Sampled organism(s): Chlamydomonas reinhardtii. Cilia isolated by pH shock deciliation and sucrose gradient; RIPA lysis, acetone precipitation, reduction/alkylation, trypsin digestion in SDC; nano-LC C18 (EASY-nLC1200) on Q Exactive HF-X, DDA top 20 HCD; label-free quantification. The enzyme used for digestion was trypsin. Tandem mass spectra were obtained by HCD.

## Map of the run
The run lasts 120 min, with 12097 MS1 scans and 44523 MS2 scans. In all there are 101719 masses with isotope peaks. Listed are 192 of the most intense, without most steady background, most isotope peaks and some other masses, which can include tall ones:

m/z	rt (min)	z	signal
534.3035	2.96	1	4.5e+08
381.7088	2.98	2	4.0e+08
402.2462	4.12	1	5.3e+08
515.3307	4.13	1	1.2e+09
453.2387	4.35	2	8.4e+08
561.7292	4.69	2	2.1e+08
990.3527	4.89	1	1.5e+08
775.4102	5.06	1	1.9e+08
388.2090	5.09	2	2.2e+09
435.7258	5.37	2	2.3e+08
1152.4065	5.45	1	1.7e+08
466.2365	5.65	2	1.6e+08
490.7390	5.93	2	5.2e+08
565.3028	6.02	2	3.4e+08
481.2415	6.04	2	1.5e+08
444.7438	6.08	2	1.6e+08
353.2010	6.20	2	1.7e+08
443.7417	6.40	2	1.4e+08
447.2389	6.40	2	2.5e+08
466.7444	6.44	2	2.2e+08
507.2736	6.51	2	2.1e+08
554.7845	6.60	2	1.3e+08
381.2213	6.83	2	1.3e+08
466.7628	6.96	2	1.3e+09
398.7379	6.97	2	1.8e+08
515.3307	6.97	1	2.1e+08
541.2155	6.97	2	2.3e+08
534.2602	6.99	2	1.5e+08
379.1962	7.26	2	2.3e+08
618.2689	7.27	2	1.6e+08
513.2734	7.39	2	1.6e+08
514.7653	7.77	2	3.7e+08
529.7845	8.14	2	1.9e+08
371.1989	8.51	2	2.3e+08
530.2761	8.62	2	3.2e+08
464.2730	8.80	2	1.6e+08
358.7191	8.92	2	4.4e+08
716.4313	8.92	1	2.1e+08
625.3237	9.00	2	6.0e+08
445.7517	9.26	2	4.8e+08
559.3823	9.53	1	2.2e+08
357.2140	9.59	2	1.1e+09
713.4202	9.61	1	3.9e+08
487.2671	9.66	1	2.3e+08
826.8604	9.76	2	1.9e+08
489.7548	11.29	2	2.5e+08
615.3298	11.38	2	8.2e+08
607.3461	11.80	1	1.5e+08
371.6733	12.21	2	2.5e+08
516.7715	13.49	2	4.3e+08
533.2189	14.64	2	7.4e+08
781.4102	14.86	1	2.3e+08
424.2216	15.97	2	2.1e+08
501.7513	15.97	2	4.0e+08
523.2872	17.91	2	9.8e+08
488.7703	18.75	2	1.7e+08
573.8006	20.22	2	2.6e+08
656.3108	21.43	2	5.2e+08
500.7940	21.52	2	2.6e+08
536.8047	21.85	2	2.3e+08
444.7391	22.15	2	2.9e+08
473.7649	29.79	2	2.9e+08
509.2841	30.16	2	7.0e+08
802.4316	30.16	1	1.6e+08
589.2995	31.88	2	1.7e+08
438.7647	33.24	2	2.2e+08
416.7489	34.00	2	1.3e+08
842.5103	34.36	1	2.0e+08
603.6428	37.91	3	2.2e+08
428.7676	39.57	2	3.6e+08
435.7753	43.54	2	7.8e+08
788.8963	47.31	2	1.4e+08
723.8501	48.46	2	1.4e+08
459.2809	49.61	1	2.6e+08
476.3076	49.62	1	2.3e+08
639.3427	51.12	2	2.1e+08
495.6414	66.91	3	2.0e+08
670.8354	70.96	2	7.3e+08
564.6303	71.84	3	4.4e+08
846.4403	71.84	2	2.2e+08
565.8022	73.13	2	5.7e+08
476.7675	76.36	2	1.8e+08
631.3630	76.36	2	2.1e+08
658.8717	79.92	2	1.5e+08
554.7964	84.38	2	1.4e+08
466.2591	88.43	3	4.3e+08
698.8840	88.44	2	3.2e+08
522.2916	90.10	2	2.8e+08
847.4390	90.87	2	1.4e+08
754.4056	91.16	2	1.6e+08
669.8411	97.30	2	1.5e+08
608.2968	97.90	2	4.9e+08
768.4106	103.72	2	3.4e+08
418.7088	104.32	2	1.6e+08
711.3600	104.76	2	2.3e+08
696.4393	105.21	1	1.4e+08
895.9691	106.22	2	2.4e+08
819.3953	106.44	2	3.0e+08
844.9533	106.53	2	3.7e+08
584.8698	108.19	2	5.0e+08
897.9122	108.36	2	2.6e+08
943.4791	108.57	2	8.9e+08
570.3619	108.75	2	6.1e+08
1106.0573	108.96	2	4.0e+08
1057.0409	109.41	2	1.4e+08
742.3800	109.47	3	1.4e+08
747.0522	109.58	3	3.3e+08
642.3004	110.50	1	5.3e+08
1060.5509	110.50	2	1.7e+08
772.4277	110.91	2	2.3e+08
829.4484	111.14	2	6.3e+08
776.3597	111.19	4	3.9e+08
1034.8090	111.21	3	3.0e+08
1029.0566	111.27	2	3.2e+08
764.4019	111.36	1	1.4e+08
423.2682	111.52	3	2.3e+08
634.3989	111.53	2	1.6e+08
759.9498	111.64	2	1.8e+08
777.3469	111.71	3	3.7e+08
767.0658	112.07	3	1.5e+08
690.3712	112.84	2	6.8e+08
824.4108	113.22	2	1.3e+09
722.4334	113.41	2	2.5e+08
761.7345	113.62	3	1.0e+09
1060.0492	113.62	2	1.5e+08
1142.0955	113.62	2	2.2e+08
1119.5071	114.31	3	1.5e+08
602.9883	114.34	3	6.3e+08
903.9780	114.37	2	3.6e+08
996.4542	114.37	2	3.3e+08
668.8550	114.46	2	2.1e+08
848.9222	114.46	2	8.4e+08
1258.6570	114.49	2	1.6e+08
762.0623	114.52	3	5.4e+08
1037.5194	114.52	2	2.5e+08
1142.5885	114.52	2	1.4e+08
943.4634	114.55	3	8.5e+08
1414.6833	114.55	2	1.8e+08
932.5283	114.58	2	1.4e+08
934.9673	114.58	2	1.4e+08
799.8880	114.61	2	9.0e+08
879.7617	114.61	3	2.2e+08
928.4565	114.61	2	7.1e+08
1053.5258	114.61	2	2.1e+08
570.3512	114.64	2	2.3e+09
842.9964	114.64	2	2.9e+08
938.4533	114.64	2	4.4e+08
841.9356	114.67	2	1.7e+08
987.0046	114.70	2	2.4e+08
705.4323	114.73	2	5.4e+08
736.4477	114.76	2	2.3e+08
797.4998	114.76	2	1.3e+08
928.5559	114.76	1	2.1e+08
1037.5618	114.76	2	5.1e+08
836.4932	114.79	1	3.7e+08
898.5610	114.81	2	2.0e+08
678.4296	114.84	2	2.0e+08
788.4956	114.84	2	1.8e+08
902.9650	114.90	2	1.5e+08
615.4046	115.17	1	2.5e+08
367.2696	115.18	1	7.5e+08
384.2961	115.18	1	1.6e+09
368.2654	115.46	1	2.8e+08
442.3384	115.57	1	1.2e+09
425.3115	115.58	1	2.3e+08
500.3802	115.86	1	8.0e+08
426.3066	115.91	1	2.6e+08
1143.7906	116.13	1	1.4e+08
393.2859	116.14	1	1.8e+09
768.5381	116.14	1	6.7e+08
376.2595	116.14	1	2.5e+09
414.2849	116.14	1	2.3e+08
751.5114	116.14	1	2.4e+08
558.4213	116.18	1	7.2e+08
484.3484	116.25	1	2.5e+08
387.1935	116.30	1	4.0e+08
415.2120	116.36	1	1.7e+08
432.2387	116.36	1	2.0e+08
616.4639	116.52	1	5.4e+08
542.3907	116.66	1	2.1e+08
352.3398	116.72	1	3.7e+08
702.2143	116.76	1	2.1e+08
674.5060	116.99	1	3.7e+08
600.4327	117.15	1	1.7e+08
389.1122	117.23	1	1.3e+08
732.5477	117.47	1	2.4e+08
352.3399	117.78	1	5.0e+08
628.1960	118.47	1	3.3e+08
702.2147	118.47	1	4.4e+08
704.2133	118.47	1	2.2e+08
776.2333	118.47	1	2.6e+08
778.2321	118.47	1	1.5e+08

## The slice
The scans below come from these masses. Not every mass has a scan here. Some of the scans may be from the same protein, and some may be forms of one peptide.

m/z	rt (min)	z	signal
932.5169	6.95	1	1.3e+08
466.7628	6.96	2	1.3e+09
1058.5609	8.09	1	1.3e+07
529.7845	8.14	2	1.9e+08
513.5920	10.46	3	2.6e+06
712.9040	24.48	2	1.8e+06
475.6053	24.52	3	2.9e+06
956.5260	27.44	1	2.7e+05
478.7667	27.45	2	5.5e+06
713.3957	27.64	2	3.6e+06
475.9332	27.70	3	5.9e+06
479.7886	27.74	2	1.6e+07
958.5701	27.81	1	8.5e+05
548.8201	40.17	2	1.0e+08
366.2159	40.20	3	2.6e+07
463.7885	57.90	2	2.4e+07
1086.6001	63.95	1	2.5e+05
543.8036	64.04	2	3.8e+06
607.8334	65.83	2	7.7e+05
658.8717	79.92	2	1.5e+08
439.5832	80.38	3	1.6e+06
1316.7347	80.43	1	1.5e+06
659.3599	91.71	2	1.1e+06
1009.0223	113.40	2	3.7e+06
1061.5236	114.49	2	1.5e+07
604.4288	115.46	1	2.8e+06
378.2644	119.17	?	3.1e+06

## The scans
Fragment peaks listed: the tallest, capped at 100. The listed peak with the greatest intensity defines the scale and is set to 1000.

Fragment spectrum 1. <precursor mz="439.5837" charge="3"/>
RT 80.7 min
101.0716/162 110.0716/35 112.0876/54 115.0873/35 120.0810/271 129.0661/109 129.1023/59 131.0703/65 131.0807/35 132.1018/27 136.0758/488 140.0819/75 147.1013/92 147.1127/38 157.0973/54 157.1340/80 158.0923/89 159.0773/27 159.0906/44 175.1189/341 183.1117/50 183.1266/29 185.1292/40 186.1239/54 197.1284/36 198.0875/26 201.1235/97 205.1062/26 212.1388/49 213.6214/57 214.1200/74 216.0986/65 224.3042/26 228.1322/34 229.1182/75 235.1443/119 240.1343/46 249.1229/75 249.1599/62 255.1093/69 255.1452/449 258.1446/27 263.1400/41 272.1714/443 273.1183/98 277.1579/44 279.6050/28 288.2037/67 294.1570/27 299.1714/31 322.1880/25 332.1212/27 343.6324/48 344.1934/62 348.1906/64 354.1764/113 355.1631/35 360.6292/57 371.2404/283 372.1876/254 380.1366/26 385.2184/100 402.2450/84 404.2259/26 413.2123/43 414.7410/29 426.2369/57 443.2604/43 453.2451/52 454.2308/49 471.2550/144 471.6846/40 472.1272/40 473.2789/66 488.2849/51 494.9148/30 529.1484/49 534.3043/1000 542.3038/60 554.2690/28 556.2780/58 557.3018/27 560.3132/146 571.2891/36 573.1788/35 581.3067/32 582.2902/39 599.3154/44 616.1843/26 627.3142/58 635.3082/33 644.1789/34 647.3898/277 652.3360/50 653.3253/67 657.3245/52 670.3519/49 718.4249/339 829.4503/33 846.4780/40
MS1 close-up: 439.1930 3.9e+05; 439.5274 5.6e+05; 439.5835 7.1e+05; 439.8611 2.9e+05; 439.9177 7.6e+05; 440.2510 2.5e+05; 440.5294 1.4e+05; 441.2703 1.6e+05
Rank 1: VGTNVQALYVPR [99%]
Peak assignments: 101.0716 = imm(Q) | 112.0876 = imm(R-NH3) | 129.1023 = a2 | 131.0807 = int GT-CO | 136.0758 = imm(Y) | 157.0973 = b2 | 157.1340 = int AL-CO | 158.0923 = y1-NH3 | 159.0773 = int GT | 175.1189 = y1 | 185.1292 = int AL | 186.1239 = y3 2+ | 197.1284 = int VP | 198.0875 = int TN-H2O | 214.1200 = int NV | 216.0986 = int TN | 228.1322 = int VQ | 235.1443 = int YV-CO | 240.1343 = b3-H2O | 255.1093 = int GTN-H2O | 255.1452 = y2-NH3 | 258.1446 = b3 | 263.1400 = int YV | 272.1714 = y2 | 273.1183 = int GTN | 299.1714 = int VQA | 344.1934 = a4 | 348.1906 = int ALY | 354.1764 = b4-H2O | 355.1631 = b4-NH3 | 371.2404 = y3 | 372.1876 = b4 | 413.2123 = int NVQA | 443.2604 = a5 | 453.2451 = b5-H2O | 454.2308 = b5-NH3 | 471.2550 = b5 | 473.2789 = y8 2+ | 534.3043 = y4 | 581.3067 = b6-H2O | 582.2902 = b6-NH3 | 599.3154 = b6 | 647.3898 = y5 | 652.3360 = b7-H2O | 653.3253 = b7-NH3 | 670.3519 = b7 | 718.4249 = y6 | 829.4503 = y7-NH3 | 846.4780 = y7

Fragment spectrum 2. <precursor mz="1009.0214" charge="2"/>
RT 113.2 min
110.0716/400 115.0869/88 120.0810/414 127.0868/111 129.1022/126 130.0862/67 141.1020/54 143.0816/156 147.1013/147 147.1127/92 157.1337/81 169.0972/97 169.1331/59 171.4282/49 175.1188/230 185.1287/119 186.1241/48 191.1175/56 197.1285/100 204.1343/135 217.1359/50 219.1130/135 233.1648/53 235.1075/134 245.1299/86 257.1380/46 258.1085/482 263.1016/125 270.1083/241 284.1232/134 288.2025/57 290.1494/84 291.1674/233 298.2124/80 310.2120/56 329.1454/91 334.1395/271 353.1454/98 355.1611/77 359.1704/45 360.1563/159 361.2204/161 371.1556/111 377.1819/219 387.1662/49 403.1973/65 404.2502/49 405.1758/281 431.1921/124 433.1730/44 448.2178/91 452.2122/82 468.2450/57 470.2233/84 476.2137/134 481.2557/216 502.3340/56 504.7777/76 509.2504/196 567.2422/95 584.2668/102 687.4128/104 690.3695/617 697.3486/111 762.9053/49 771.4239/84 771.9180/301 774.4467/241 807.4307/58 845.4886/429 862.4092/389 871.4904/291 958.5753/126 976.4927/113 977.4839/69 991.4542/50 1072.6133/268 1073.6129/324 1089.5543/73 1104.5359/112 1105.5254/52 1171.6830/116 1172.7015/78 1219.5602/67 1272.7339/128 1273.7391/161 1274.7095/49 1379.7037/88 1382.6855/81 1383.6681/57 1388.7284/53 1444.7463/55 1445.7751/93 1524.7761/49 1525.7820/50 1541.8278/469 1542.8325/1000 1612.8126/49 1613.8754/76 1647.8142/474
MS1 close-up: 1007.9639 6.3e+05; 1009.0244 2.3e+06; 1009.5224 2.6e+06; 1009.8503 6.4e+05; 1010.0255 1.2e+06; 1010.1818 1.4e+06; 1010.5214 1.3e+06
Rank 1: AADFAPGDTVNIASGQTLLR [99%]
Peak assignments: 115.0869 = a2 | 120.0810 = imm(F) | 143.0816 = b2 | 175.1188 = y1 | 258.1085 = b3 | 270.1083 = int PGD | 288.2025 = y2 | 334.1395 = int ADF | 371.1556 = int PGDT | 377.1819 = a4 | 387.1662 = b4-H2O | 405.1758 = b4 | 431.1921 = int DFAP | 448.2178 = a5 | 470.2233 = int PGDTV | 476.2137 = b5 | 502.3340 = y4 | 584.2668 = int PGDTVN | 687.4128 = y6 | 762.9053 = y15-NH3 2+ | 771.4239 = y15 2+ | 774.4467 = y7 | 845.4886 = y8 | 958.5753 = y9 | 1072.6133 = y10 | 1073.6129 = y10 13C | 1171.6830 = y11 | 1272.7339 = y12 | 1273.7391 = y12 13C | 1541.8278 = y15

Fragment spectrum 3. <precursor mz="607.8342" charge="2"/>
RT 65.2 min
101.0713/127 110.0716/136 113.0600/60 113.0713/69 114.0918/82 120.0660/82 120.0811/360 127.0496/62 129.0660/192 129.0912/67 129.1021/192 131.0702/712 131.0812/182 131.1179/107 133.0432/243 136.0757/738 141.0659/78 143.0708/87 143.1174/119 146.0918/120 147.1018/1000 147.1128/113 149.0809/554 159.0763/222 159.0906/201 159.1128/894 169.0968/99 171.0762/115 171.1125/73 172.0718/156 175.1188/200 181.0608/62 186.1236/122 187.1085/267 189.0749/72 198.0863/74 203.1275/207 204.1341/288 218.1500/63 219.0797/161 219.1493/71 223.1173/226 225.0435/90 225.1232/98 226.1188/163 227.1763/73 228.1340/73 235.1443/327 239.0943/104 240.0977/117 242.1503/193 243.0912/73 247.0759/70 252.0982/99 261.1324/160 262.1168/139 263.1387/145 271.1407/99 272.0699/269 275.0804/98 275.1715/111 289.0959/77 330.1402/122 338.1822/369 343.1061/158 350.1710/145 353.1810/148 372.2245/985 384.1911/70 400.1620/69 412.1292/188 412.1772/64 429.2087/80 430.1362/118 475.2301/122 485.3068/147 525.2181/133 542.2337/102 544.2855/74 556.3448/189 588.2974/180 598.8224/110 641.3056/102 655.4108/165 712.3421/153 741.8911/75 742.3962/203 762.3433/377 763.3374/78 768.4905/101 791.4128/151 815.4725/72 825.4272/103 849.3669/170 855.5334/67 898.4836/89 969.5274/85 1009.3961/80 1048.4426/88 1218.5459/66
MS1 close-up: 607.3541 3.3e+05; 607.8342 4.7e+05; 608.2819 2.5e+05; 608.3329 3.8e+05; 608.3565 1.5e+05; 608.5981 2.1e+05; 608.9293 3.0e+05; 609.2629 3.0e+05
Rank 1: QC(cam)ASLVALPAGK [99%]
Peak assignments: 101.0713 = a1 | 129.1021 = y1-H2O | 133.0432 = imm(C(cam)) | 147.1128 = y1 | 186.1236 = y2-H2O | 187.1085 = y2-NH3 | 204.1341 = y2 | 226.1188 = int PAG | 272.0699 = b2-NH3 | 275.1715 = y3 | 289.0959 = b2 | 343.1061 = b3-NH3 | 372.2245 = y4 | 430.1362 = b4-NH3 | 485.3068 = y5 | 542.2337 = b5-H2O | 556.3448 = y6 | 598.8224 = prec-H2O 2+ | 641.3056 = b6-H2O | 655.4108 = y7 | 712.3421 = b7-H2O | 768.4905 = y8 | 825.4272 = b8-H2O | 855.5334 = y9

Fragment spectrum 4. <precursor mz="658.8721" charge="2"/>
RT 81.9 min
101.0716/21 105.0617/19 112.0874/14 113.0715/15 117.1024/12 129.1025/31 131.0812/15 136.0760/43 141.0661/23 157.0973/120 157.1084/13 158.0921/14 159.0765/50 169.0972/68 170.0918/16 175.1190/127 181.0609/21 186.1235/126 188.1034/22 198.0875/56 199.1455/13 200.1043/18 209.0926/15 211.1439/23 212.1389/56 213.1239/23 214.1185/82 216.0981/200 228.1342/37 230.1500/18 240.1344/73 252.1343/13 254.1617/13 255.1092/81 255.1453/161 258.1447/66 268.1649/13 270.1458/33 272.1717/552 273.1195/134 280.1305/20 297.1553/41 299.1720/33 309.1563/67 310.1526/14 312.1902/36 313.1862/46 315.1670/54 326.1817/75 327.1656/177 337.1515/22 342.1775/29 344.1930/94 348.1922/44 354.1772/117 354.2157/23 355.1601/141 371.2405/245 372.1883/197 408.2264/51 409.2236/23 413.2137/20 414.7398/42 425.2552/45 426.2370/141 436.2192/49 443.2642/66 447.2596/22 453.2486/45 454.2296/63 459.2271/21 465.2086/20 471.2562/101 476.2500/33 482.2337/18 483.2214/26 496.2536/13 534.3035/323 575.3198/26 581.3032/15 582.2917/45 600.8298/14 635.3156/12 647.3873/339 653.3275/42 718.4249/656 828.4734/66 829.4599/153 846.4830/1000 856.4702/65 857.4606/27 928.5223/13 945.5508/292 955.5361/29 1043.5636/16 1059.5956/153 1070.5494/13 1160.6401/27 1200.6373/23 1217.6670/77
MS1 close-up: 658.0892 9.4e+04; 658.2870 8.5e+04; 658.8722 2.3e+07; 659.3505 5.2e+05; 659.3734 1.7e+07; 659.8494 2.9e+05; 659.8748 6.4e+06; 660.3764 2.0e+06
Same neutral mass as scan 1, in a different charge state. The peaks in common include that scan's b5, y1, y2, y3, y4, y5, y6 and y7.
Rank 1: VGTNVQALYVPR [99%]
Peak assignments: 101.0716 = imm(Q) | 112.0874 = imm(R-NH3) | 129.1025 = a2 | 131.0812 = int GT-CO | 136.0760 = imm(Y) | 141.0661 = int GT-H2O | 157.0973 = b2 | 157.1084 = y1-H2O | 158.0921 = y1-NH3 | 159.0765 = int GT | 175.1190 = y1 | 186.1235 = int NV-CO | 188.1034 = int TN-CO | 198.0875 = int TN-H2O | 200.1043 = int QA | 214.1185 = int NV | 216.0981 = int TN | 228.1342 = int VQ | 230.1500 = a3 | 240.1344 = b3-H2O | 254.1617 = y2-H2O | 255.1092 = int GTN-H2O | 255.1453 = y2-NH3 | 258.1447 = b3 | 272.1717 = y2 | 273.1195 = int GTN | 297.1553 = int TNV-H2O | 299.1720 = int VQA | 313.1862 = int QAL | 315.1670 = int TNV | 342.1775 = int NVQ | 344.1930 = a4 | 348.1922 = int ALY | 354.1772 = b4-H2O | 354.2157 = y3-NH3 | 355.1601 = b4-NH3 | 371.2405 = y3 | 372.1883 = b4 | 413.2137 = int NVQA | 443.2642 = a5 | 447.2596 = int ALYV | 453.2486 = b5-H2O | 454.2296 = b5-NH3 | 471.2562 = b5 | 476.2500 = int QALY | 534.3035 = y4 | 581.3032 = b6-H2O | 582.2917 = b6-NH3 | 647.3873 = y5 | 653.3275 = b7-NH3 | 718.4249 = y6 | 829.4599 = y7-NH3 | 846.4830 = y7 | 928.5223 = y8-NH3 | 945.5508 = y8 | 1059.5956 = y9 | 1160.6401 = y10 | 1200.6373 = y11-NH3 | 1217.6670 = y11

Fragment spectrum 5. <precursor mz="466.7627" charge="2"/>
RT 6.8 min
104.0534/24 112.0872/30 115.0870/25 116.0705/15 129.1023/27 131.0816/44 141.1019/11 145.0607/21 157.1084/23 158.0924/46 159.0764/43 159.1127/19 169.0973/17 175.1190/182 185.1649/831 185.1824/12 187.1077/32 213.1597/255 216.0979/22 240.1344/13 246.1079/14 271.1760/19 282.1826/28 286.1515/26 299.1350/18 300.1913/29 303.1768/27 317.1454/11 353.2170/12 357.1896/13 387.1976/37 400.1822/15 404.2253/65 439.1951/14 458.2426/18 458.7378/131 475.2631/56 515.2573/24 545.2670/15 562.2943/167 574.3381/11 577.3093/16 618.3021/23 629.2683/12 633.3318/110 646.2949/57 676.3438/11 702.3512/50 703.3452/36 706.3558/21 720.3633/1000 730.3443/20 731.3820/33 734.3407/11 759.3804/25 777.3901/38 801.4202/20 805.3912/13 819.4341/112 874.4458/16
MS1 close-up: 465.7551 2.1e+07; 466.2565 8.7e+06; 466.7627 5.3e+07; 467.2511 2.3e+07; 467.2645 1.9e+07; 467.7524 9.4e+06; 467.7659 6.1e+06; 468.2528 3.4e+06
Rank 1: IVSASATGAR [99%]
Peak assignments: 112.0872 = imm(R-NH3) | 131.0816 = int SA-CO | 157.1084 = y1-H2O | 158.0924 = y1-NH3 | 159.0764 = int SA | 159.1127 = int VS-CO | 169.0973 = int VS-H2O | 175.1190 = y1 | 185.1649 = a2 | 187.1077 = int VS | 213.1597 = b2 | 246.1079 = int SAS | 282.1826 = b3-H2O | 286.1515 = y3-NH3 | 300.1913 = b3 | 303.1768 = y3 | 317.1454 = int SASA | 353.2170 = b4-H2O | 387.1976 = y4-NH3 | 404.2253 = y4 | 475.2631 = y5 | 545.2670 = y6-NH3 | 562.2943 = y6 | 633.3318 = y7 | 702.3512 = y8-H2O | 720.3633 = y8 | 801.4202 = y9-H2O | 819.4341 = y9
Likely also present: RAEASMLR, 2+, precursor 467.25. Ions: 357.1896 = b3 | 515.2573 = b5 | 577.3093 = y5 | 646.2949 = b6 | 706.3558 = y6 | 759.3804 = b7 | 777.3901 = y7

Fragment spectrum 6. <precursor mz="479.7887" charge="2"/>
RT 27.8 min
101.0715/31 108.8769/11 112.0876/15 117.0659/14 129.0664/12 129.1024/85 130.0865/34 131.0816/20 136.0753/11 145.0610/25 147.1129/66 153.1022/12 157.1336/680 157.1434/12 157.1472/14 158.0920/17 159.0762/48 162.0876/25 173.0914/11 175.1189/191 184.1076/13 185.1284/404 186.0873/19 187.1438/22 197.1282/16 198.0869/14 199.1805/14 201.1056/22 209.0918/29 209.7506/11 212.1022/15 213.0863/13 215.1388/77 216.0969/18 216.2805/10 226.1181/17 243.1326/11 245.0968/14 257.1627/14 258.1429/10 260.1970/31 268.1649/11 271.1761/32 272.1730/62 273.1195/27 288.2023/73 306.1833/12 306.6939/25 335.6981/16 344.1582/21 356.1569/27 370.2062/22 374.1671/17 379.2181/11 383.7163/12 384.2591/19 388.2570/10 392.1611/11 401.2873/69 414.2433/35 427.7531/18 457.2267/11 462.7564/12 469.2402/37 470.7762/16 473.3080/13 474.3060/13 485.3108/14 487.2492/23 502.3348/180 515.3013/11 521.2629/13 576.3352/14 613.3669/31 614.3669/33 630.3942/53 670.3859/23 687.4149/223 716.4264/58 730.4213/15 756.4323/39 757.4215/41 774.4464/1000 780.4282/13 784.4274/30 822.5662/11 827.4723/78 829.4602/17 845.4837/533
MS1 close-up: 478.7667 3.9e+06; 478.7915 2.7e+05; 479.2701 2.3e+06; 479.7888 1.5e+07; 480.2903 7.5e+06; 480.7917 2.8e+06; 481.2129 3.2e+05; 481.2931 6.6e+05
Relative to scan 2, this peptide measures about 1058.47 Da lighter. Shared peaks include that scan's y1, y2, y4, y6, y7 and y8.
Rank 1: IASGQTLLR [99%]
Peak assignments: 101.0715 = imm(Q) | 112.0876 = imm(R-NH3) | 117.0659 = int SG-CO | 131.0816 = int AS-CO | 145.0610 = int SG | 157.1336 = a2 | 158.0920 = y1-NH3 | 159.0762 = int AS | 175.1189 = y1 | 185.1284 = b2 | 186.0873 = int GQ | 187.1438 = int TL-CO | 197.1282 = int TL-H2O | 198.0869 = int ASG-H2O | 215.1388 = int TL | 216.0969 = int ASG | 271.1761 = y2-NH3 | 273.1195 = int SGQ | 288.2023 = y2 | 306.6939 = y5-H2O 2+ | 335.6981 = y6-NH3 2+ | 344.1582 = int ASGQ | 374.1671 = int SGQT | 379.2181 = y7-NH3 2+ | 384.2591 = y3-NH3 | 401.2873 = y3 | 414.2433 = y8-H2O 2+ | 485.3108 = y4-NH3 | 502.3348 = y4 | 613.3669 = y5-NH3 | 630.3942 = y5 | 670.3859 = y6-NH3 | 687.4149 = y6 | 756.4323 = y7-H2O | 757.4215 = y7-NH3 | 774.4464 = y7 | 827.4723 = y8-H2O | 845.4837 = y8

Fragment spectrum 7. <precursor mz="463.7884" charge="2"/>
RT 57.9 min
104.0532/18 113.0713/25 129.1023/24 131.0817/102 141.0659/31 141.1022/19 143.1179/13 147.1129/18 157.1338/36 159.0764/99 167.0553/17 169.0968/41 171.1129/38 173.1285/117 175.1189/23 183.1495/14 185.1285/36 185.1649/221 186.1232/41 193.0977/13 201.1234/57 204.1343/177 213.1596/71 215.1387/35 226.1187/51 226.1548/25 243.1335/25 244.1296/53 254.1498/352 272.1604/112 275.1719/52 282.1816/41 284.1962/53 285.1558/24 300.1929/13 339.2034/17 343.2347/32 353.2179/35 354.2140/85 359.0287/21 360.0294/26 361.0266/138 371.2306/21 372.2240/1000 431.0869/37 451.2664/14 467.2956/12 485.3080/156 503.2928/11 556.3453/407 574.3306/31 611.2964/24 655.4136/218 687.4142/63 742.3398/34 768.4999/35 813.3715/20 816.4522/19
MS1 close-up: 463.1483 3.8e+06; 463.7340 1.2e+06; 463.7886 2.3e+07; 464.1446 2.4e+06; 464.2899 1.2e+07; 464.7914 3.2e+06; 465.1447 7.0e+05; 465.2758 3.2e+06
Compared with scan 3, this peptide measures about 288.09 Da lighter. Shared peaks include scan 3's y1, y2, y3, y4, y5, y6, y7 and y8.
Rank 1: ASLVALPAGK [99%]
Peak assignments: 129.1023 = y1-H2O | 131.0817 = a2 | 141.0659 = b2-H2O | 141.1022 = int PA-CO | 143.1179 = int VA-CO | 147.1129 = y1 | 157.1338 = int AL-CO | 159.0764 = b2 | 169.0968 = int PA | 171.1129 = int VA | 173.1285 = int SL-CO | 185.1285 = int AL | 185.1649 = int LV-CO | 186.1232 = y2-H2O | 201.1234 = int SL | 204.1343 = y2 | 213.1596 = int LV | 226.1187 = int PAG | 254.1498 = b3-H2O | 272.1604 = b3 | 275.1719 = y3 | 282.1816 = int ALP | 284.1962 = int LVA | 300.1929 = int SLV | 339.2034 = int LPAG | 343.2347 = a4 | 353.2179 = b4-H2O | 354.2140 = y4-H2O | 371.2306 = b4 | 372.2240 = y4 | 485.3080 = y5 | 556.3453 = y6 | 655.4136 = y7 | 768.4999 = y8

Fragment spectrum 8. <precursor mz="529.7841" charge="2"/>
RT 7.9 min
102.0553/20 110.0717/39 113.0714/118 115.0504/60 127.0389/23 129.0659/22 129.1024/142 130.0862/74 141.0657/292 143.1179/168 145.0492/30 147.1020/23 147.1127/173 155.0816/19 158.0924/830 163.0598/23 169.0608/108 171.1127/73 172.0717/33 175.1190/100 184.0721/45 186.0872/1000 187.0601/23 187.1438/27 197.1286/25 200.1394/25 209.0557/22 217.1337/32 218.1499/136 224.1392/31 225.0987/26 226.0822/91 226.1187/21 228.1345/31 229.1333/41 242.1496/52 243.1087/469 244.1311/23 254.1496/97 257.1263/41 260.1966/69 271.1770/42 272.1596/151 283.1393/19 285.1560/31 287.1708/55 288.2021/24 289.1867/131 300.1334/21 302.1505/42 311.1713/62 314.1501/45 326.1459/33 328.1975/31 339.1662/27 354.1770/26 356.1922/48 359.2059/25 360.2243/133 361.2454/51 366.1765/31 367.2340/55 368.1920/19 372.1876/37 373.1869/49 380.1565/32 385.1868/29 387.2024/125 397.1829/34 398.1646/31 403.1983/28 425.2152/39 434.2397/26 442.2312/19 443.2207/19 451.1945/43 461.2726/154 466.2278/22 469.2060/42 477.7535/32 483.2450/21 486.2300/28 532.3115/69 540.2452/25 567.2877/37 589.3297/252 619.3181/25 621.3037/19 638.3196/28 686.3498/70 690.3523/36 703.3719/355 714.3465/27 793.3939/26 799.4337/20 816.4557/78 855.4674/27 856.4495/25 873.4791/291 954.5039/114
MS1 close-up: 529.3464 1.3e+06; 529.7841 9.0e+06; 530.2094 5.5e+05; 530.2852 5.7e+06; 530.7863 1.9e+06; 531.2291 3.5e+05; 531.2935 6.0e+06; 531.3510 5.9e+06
Rank 1: NAGLNGATAAAK [99%]
Peak assignments: 129.0659 = int AG | 129.1024 = y1-H2O | 130.0862 = y1-NH3 | 143.1179 = int GL-CO | 147.1127 = y1 | 158.0924 = a2 | 169.0608 = b2-NH3 | 171.1127 = int GL | 172.0717 = int NG | 186.0872 = b2 | 200.1394 = y2-H2O | 218.1499 = y2 | 225.0987 = b3-H2O | 226.0822 = b3-NH3 | 226.1187 = int ATA-H2O | 228.1345 = int LN | 242.1496 = int AGL | 243.1087 = b3 | 244.1311 = int ATA | 271.1770 = y3-H2O | 272.1596 = y3-NH3 | 285.1560 = int GLN | 289.1867 = y3 | 328.1975 = a4 | 339.1662 = b4-NH3 | 356.1922 = b4 | 360.2243 = y4 | 461.2726 = y5 | 532.3115 = y6 | 589.3297 = y7 | 686.3498 = y8-NH3 | 703.3719 = y8 | 799.4337 = y9-NH3 | 816.4557 = y9 | 855.4674 = y10-H2O | 856.4495 = y10-NH3 | 873.4791 = y10

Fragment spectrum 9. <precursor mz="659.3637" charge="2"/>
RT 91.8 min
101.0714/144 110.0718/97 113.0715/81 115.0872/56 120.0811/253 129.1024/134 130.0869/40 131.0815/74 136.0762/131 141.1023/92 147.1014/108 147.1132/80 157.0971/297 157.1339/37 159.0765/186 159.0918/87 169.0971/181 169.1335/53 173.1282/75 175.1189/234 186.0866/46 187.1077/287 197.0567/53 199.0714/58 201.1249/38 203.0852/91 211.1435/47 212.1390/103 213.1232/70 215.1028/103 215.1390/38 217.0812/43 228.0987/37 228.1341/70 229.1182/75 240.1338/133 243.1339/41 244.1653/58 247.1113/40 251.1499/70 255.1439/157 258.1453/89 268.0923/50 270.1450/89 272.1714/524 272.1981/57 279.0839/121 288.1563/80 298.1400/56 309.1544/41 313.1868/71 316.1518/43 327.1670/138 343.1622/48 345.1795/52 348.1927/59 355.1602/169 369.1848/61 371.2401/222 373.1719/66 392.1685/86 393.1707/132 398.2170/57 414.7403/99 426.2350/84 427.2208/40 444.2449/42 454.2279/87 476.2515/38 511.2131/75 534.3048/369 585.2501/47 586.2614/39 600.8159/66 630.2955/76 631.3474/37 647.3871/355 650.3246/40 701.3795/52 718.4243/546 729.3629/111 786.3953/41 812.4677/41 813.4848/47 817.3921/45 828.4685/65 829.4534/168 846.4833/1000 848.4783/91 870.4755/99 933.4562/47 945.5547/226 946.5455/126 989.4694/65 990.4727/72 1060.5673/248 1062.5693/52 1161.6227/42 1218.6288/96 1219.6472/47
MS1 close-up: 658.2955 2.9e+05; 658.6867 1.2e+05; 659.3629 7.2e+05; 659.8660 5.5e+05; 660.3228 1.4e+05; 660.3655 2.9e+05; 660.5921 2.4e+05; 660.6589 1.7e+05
Against scan 4, this peptide measures about 0.98 Da heavier. Recurring here: scan 4's y1, y2, y3, y4, y5, y6, y7 and y8. Shifted by that mass: that scan's b4 to 373.1719, y10 to 1161.6227.
Rank 1: VGTN(deam)VQALYVPR [99%]
Peak assignments: 101.0714 = imm(Q) | 129.1024 = a2 | 131.0815 = int GT-CO | 136.0762 = imm(Y) | 157.0971 = b2 | 159.0765 = int GT | 175.1189 = y1 | 187.1077 = int N(deam)V-CO | 199.0714 = int TN(deam)-H2O | 215.1028 = int N(deam)V | 217.0812 = int TN(deam) | 228.1341 = int VQ | 240.1338 = b3-H2O | 255.1439 = y2-NH3 | 258.1453 = b3 | 272.1714 = y2 | 298.1400 = int TN(deam)V-H2O | 313.1868 = int QAL | 316.1518 = int TN(deam)V | 343.1622 = int N(deam)VQ | 345.1795 = a4 | 348.1927 = int ALY | 355.1602 = b4-H2O | 371.2401 = y3 | 373.1719 = b4 | 454.2279 = b5-H2O | 476.2515 = int QALY | 534.3048 = y4 | 600.8159 = y11-H2O 2+ | 647.3871 = y5 | 718.4243 = y6 | 829.4534 = y7-NH3 | 846.4833 = y7 | 945.5547 = y8 | 1161.6227 = y10

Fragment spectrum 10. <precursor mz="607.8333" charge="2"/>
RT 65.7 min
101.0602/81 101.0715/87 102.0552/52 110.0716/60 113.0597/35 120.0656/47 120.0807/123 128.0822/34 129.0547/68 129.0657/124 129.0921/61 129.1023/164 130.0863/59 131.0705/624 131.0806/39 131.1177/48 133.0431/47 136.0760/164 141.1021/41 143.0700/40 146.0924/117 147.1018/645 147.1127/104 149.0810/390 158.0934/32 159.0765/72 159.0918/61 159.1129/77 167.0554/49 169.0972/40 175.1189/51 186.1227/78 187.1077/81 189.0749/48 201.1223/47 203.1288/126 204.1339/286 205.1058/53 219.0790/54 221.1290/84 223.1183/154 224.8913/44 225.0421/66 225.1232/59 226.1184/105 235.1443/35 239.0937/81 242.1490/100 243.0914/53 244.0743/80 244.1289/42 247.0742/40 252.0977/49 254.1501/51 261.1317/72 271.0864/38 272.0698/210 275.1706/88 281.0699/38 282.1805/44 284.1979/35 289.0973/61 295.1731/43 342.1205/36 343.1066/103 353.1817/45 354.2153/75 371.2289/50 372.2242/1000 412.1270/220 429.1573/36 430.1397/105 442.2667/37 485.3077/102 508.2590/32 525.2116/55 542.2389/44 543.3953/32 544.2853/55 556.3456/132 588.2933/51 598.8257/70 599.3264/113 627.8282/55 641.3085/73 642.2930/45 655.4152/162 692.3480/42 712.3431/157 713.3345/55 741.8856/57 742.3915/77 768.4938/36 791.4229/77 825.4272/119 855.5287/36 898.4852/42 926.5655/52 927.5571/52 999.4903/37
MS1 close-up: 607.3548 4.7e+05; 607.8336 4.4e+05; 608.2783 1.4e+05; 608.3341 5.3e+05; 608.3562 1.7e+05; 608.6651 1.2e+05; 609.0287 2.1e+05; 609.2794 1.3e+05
Same precursor as scan 3. Recurring here: that scan's y2, y3, y4, y5, y6, y7, y8 and y9.
Rank 1: QC(cam)ASLVALPAGK [99%]
Peak assignments: 101.0715 = a1 | 129.1023 = y1-H2O | 130.0863 = y1-NH3 | 133.0431 = imm(C(cam)) | 147.1127 = y1 | 186.1227 = y2-H2O | 187.1077 = y2-NH3 | 204.1339 = y2 | 226.1184 = int PAG | 271.0864 = b2-H2O | 272.0698 = b2-NH3 | 275.1706 = y3 | 282.1805 = int ALP | 284.1979 = int LVA | 289.0973 = b2 | 342.1205 = b3-H2O | 343.1066 = b3-NH3 | 354.2153 = y4-H2O | 371.2289 = int ASLV | 372.2242 = y4 | 429.1573 = b4-H2O | 430.1397 = b4-NH3 | 485.3077 = y5 | 542.2389 = b5-H2O | 556.3456 = y6 | 598.8257 = prec-H2O 2+ | 641.3085 = b6-H2O | 642.2930 = b6-NH3 | 655.4152 = y7 | 712.3431 = b7-H2O | 713.3345 = b7-NH3 | 768.4938 = y8 | 825.4272 = b8-H2O | 855.5287 = y9 | 926.5655 = y10

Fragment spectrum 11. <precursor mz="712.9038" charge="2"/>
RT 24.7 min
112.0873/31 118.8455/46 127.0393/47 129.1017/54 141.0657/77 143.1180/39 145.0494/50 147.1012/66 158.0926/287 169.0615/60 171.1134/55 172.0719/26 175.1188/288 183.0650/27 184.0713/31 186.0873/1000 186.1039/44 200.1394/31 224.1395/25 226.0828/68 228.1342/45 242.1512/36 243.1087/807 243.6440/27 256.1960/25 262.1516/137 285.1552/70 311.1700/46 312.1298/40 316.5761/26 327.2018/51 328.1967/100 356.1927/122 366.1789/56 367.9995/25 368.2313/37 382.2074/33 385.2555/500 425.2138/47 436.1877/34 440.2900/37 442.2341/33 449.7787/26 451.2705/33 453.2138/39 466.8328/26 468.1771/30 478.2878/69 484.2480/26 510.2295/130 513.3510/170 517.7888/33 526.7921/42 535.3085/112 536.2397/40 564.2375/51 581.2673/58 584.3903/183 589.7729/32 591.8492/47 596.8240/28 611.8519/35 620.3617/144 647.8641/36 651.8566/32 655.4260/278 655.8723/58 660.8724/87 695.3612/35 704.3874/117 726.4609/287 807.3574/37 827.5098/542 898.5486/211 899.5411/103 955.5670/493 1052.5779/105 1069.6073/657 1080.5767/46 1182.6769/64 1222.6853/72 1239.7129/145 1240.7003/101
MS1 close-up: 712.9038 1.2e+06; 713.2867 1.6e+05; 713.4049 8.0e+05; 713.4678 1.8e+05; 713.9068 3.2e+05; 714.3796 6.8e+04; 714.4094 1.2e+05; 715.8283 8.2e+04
Relative to scan 8, this peptide measures about 366.24 Da heavier. The peaks in common include scan 8's b2, b3 and b4. Moved by the same mass: that scan's y1 to 513.3510 (y4 here), y2 to 584.3903 (y5 here), y3 to 655.4260 (y6 here), y4 to 726.4609 (y7 here), y5 to 827.5098 (y8 here).
Rank 1: NAGLNGATAAAKPLR [99%]
Peak assignments: 112.0873 = imm(R-NH3) | 143.1180 = int GL-CO | 158.0926 = a2 | 169.0615 = b2-NH3 | 171.1134 = int GL | 172.0719 = int NG | 175.1188 = y1 | 186.0873 = b2 | 200.1394 = int AK | 226.0828 = b3-NH3 | 228.1342 = int LN | 242.1512 = int AGL | 243.1087 = b3 | 285.1552 = int GLN | 328.1967 = a4 | 356.1927 = b4 | 368.2313 = y3-NH3 | 385.2555 = y3 | 449.7787 = y9 2+ | 453.2138 = b5-NH3 | 478.2878 = y10 2+ | 510.2295 = b6-NH3 | 513.3510 = y4 | 526.7921 = y11-NH3 2+ | 535.3085 = y11 2+ | 581.2673 = b7-NH3 | 584.3903 = y5 | 591.8492 = y12 2+ | 611.8519 = y13-NH3 2+ | 620.3617 = y13 2+ | 655.4260 = y6 | 704.3874 = prec-NH3 2+ | 726.4609 = y7 | 827.5098 = y8 | 898.5486 = y9 | 955.5670 = y10 | 1052.5779 = y11-NH3 | 1069.6073 = y11 | 1222.6853 = y13-NH3 | 1239.7129 = y13

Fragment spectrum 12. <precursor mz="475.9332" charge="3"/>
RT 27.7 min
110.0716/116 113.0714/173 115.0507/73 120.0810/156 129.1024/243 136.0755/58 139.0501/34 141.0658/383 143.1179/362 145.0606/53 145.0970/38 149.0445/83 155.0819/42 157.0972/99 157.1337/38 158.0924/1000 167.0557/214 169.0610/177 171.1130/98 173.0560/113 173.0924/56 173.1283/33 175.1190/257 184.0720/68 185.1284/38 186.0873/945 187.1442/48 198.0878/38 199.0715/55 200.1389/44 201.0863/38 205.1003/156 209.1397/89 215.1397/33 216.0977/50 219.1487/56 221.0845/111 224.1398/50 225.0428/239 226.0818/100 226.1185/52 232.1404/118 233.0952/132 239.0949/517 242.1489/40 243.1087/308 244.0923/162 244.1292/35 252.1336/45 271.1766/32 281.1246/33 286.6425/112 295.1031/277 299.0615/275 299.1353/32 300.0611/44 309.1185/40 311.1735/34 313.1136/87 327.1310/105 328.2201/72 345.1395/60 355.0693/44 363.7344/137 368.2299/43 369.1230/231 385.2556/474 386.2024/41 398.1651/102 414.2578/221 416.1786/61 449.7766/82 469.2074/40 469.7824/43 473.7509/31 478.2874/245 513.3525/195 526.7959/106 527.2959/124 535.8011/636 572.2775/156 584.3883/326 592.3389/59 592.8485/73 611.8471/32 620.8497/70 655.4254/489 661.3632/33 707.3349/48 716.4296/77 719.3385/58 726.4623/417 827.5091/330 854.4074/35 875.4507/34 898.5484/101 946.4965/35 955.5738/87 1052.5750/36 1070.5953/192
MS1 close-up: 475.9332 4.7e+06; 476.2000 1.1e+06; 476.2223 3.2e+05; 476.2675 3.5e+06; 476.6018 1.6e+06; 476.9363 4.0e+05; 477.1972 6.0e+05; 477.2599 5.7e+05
Against scan 11, this peptide measures about 0.98 Da heavier. Recurring here: scan 11's y5, y6, y7, y8, y9, y9 2+, y10 and y10 2+. Shifted by that mass, divided by the ion's charge: scan 11's y11 to 1070.5953, y11 2+ to 535.8011, y12 2+ to 592.3389, y13 2+ to 620.8497.
Rank 1: NAGLN(deam)GATAAAKPLR [99%]
Peak assignments: 143.1179 = int GL-CO | 145.0606 = int N(deam)G-CO | 145.0970 = int AT-CO | 155.0819 = int AT-H2O | 158.0924 = a2 | 169.0610 = b2-NH3 | 171.1130 = int GL | 173.0560 = int N(deam)G | 173.0924 = int AT | 175.1190 = y1 | 186.0873 = b2 | 200.1389 = int AK | 226.0818 = b3-NH3 | 226.1185 = int ATA-H2O | 242.1489 = int AGL | 243.1087 = b3 | 244.0923 = int N(deam)GA | 244.1292 = int ATA | 271.1766 = y2-NH3 | 328.2201 = y6 2+ | 345.1395 = int N(deam)GAT | 363.7344 = y7 2+ | 368.2299 = y3-NH3 | 385.2556 = y3 | 414.2578 = y8 2+ | 449.7766 = y9 2+ | 478.2874 = y10 2+ | 513.3525 = y4 | 526.7959 = y11-H2O 2+ | 527.2959 = y11-H2O 2+ 13C | 535.8011 = y11 2+ | 584.3883 = y5 | 592.3389 = y12 2+ | 611.8471 = y13-H2O 2+ | 620.8497 = y13 2+ | 655.4254 = y6 | 726.4623 = y7 | 827.5091 = y8 | 898.5484 = y9 | 955.5738 = y10 | 1052.5750 = y11-H2O | 1070.5953 = y11

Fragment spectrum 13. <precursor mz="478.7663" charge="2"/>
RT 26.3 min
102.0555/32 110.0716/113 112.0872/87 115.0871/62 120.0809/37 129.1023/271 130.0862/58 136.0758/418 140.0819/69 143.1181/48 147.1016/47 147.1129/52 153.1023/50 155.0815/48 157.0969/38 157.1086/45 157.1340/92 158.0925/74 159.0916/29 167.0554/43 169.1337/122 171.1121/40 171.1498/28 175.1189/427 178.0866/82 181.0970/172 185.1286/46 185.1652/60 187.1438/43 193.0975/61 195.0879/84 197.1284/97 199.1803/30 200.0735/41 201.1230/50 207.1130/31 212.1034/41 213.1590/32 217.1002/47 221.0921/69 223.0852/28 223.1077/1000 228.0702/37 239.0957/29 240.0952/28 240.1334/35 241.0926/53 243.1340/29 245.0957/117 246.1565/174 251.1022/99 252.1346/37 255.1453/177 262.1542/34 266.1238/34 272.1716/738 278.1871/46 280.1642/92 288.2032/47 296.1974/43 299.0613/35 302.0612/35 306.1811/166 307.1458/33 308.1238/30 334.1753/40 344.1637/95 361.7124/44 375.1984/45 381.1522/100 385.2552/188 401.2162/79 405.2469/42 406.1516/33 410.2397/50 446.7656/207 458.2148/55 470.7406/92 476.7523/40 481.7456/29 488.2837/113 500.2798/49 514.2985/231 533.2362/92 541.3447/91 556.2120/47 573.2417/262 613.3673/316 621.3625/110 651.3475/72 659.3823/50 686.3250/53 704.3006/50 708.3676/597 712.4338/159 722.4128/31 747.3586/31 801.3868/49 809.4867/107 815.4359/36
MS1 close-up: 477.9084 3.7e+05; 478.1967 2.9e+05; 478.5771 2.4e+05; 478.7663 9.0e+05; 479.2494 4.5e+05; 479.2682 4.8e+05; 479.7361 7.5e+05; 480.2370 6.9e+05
Rank 1: M(ox)PVVIEPR [99%]
Peak assignments: 102.0555 = imm(E) | 112.0872 = imm(R-NH3) | 157.1086 = y1-H2O | 158.0925 = y1-NH3 | 175.1189 = y1 | 181.0970 = b2-CH4SO | 217.1002 = a2 | 245.0957 = b2 | 255.1453 = y2-NH3 | 272.1716 = y2 | 280.1642 = b3-CH4SO | 296.1974 = int PVV | 344.1637 = b3 | 401.2162 = y3 | 405.2469 = y7 2+ | 446.7656 = prec-CH4SO 2+ | 514.2985 = y4 | 613.3673 = y5 | 621.3625 = b6-CH4SO | 712.4338 = y6 | 809.4867 = y7

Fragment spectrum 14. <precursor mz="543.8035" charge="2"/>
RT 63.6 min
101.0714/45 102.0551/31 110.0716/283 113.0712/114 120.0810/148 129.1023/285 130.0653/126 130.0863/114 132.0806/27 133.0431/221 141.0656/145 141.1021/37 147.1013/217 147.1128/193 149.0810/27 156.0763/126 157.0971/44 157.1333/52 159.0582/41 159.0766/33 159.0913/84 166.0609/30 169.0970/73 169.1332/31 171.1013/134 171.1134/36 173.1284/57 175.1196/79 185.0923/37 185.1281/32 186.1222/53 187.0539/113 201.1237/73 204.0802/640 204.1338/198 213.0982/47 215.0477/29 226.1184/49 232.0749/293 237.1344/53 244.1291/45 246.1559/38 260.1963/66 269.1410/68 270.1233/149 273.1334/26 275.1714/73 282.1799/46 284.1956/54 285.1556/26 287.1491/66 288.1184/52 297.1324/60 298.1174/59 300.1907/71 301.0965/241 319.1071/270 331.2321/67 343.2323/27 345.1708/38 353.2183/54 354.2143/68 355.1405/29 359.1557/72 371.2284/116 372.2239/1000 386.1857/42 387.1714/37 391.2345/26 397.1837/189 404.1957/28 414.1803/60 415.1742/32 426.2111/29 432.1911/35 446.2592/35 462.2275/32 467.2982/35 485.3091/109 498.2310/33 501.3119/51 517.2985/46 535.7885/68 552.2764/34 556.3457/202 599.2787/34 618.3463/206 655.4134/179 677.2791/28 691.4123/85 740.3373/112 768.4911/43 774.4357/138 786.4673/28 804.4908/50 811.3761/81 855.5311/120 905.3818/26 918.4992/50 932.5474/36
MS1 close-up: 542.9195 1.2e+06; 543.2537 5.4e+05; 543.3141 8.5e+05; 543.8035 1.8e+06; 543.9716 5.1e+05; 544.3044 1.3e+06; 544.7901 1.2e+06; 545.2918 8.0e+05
Relative to scan 10, the neutral mass is about 128.06 Da lighter. Shared peaks include that scan's y2, y3, y4, y5, y6, y7, y8 and y9.
Rank 1: C(cam)ASLVALPAGK [99%]
Peak assignments: 129.1023 = y1-H2O | 130.0863 = y1-NH3 | 133.0431 = a1 | 141.0656 = int AS-H2O | 141.1021 = int PA-CO | 147.1128 = y1 | 157.1333 = int AL-CO | 159.0766 = int AS | 169.0970 = int PA | 171.1134 = int VA | 173.1284 = int SL-CO | 185.1281 = int AL | 186.1222 = y2-H2O | 201.1237 = int SL | 204.0802 = a2 | 204.1338 = y2 | 226.1184 = int PAG | 232.0749 = b2 | 275.1714 = y3 | 282.1799 = int ALP | 284.1956 = int LVA | 300.1907 = int SLV | 301.0965 = b3-H2O | 319.1071 = b3 | 353.2183 = int ALPA | 354.2143 = y4-H2O | 371.2284 = int ASLV | 372.2239 = y4 | 404.1957 = a4 | 414.1803 = b4-H2O | 432.1911 = b4 | 485.3091 = y5 | 556.3457 = y6 | 655.4134 = y7 | 768.4911 = y8 | 855.5311 = y9

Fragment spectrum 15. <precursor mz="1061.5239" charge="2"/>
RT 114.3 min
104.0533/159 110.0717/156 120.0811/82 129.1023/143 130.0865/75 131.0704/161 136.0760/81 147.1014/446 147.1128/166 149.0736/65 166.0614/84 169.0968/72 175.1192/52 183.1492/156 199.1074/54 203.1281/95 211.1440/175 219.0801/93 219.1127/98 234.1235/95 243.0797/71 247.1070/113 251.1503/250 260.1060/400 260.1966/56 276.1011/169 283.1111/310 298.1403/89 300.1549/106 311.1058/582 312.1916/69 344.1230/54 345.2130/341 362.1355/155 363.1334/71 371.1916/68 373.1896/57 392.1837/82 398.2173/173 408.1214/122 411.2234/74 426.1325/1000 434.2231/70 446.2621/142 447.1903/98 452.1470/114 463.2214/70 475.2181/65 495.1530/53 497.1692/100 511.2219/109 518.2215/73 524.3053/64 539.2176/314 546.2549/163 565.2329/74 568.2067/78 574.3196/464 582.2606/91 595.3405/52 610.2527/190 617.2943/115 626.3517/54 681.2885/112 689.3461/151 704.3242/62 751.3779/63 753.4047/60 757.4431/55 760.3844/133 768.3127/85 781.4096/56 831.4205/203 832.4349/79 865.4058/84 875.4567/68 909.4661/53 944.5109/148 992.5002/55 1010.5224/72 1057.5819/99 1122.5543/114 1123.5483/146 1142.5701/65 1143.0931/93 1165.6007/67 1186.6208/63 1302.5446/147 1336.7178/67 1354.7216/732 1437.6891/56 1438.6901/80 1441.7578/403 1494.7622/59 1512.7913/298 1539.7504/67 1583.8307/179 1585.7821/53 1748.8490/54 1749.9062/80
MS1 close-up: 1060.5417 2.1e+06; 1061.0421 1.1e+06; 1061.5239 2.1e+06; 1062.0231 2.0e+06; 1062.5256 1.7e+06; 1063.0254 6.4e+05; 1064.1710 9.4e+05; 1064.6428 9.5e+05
Rank 1: M(ox)YDLAASPAEILAADGATPTK [99%]
Peak assignments: 104.0533 = imm(M) | 129.1023 = y1-H2O | 130.0865 = y1-NH3 | 136.0760 = imm(Y) | 147.1128 = y1 | 169.0968 = int PA | 199.1074 = int TP | 247.1070 = b2-CH4SO | 283.1111 = a2 | 298.1403 = int PAE | 300.1549 = int DLA | 311.1058 = b2 | 345.2130 = y3 | 362.1355 = b3-CH4SO | 371.1916 = int DLAA | 392.1837 = int YDL | 408.1214 = b3-H2O | 411.2234 = int PAEI | 426.1325 = b3 | 446.2621 = y4 | 463.2214 = int YDLA | 475.2181 = b4-CH4SO | 511.2219 = a4 | 524.3053 = int PAEIL | 539.2176 = b4 | 546.2549 = b5-CH4SO | 574.3196 = y6 | 582.2606 = a5 | 595.3405 = int PAEILA | 610.2527 = b5 | 617.2943 = b6-CH4SO | 681.2885 = b6 | 689.3461 = y7 | 704.3242 = b7-CH4SO | 760.3844 = y8 | 831.4205 = y9 | 944.5109 = y10 | 1057.5819 = y11 | 1186.6208 = y12 | 1336.7178 = y14-H2O | 1354.7216 = y14 | 1441.7578 = y15 | 1512.7913 = y16 | 1583.8307 = y17

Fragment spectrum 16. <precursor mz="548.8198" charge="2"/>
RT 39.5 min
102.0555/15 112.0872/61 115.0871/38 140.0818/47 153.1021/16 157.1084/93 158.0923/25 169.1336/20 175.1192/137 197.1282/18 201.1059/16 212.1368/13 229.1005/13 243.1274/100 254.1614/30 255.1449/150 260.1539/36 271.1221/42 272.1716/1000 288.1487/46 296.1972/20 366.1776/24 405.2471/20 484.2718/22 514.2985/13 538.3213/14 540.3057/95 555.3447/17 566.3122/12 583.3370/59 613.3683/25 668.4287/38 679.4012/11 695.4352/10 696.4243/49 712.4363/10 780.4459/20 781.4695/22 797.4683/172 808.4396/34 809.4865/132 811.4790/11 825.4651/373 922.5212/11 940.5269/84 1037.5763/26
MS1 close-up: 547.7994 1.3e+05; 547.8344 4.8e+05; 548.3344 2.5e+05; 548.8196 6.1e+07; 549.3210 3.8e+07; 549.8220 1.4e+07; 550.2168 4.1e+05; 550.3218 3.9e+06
Relative to scan 13, this peptide measures about 140.11 Da heavier. Recurring here: that scan's y1, y2, y4, y5, y6, y7 and y7 2+. Moved by the same mass: that scan's b3 to 484.2718 (b4 here).
Rank 1: RMPVVIEPR [99%]
Peak assignments: 102.0555 = imm(E) | 112.0872 = imm(R-NH3) | 157.1084 = y1-H2O | 158.0923 = y1-NH3 | 169.1336 = int PV-CO | 175.1192 = y1 | 197.1282 = int PV | 201.1059 = int MP-CO | 229.1005 = int MP | 254.1614 = y2-H2O | 255.1449 = y2-NH3 | 260.1539 = a2 | 271.1221 = b2-NH3 | 272.1716 = y2 | 288.1487 = b2 | 296.1972 = int PVV | 405.2471 = y7 2+ | 484.2718 = b4 | 514.2985 = y4 | 538.3213 = int PVVIE | 540.3057 = prec-NH3 2+ | 555.3447 = a5 | 566.3122 = b5-NH3 | 583.3370 = b5 | 613.3683 = y5 | 668.4287 = a6 | 679.4012 = b6-NH3 | 696.4243 = b6 | 712.4363 = y6 | 797.4683 = a7 | 808.4396 = b7-NH3 | 809.4865 = y7 | 825.4651 = b7 | 922.5212 = b8 | 940.5269 = y8

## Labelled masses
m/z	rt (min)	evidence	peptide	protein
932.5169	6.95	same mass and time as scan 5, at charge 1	IVSASATGAR	Uncharacterized protein (A0A2K3DCH9)
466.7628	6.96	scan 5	IVSASATGAR	Uncharacterized protein (A0A2K3DCH9)
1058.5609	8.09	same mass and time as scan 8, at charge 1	NAGLNGATAAAK	Uncharacterized protein (A0A2K3DCH9)
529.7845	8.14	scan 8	NAGLNGATAAAK	Uncharacterized protein (A0A2K3DCH9)
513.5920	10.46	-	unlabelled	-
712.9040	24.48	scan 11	NAGLNGATAAAKPLR	Uncharacterized protein (A0A2K3DCH9)
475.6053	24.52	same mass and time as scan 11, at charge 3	NAGLNGATAAAKPLR	Uncharacterized protein (A0A2K3DCH9)
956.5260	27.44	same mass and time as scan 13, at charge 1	M(ox)PVVIEPR	Uncharacterized protein (A0A2K3DCH9)
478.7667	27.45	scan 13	M(ox)PVVIEPR	Uncharacterized protein (A0A2K3DCH9)
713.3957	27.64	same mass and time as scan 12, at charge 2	NAGLN(deam)GATAAAKPLR	Uncharacterized protein (A0A2K3DCH9)
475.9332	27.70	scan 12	NAGLN(deam)GATAAAKPLR	Uncharacterized protein (A0A2K3DCH9)
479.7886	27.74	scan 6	IASGQTLLR	Uncharacterized protein (A0A2K3DCH9)
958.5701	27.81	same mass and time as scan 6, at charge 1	IASGQTLLR	Uncharacterized protein (A0A2K3DCH9)
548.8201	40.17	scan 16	RMPVVIEPR	Uncharacterized protein (A0A2K3DCH9)
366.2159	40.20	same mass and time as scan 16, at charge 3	RMPVVIEPR	Uncharacterized protein (A0A2K3DCH9)
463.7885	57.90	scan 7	ASLVALPAGK	Uncharacterized protein (A0A2K3DCH9)
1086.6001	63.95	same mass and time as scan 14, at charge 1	C(cam)ASLVALPAGK	Uncharacterized protein (A0A2K3DCH9)
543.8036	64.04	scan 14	C(cam)ASLVALPAGK	Uncharacterized protein (A0A2K3DCH9)
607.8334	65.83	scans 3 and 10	QC(cam)ASLVALPAGK	Uncharacterized protein (A0A2K3DCH9)
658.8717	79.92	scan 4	VGTNVQALYVPR	Uncharacterized protein (A0A2K3DCH9)
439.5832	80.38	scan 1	VGTNVQALYVPR	Uncharacterized protein (A0A2K3DCH9)
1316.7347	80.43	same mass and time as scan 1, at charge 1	VGTNVQALYVPR	Uncharacterized protein (A0A2K3DCH9)
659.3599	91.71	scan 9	VGTN(deam)VQALYVPR	Uncharacterized protein (A0A2K3DCH9)
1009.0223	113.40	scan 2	AADFAPGDTVNIASGQTLLR	Uncharacterized protein (A0A2K3DCH9)
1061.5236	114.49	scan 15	M(ox)YDLAASPAEILAADGATPTK	Uncharacterized protein (A0A2K3DCH9)
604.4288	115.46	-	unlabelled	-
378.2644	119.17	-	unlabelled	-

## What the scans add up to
- Scans 1, 2, 3, 4, 5, 6, 7, 8, 9, 10, 11, 12, 13, 14, 15 and 16: 12 peptides of Uncharacterized protein (CHLRE_09g392867v5, A0A2K3DCH9). These scans cover residues 2696-2741, 2768-2779, 2798-2817 and 2869-2889 of its 4389 residues.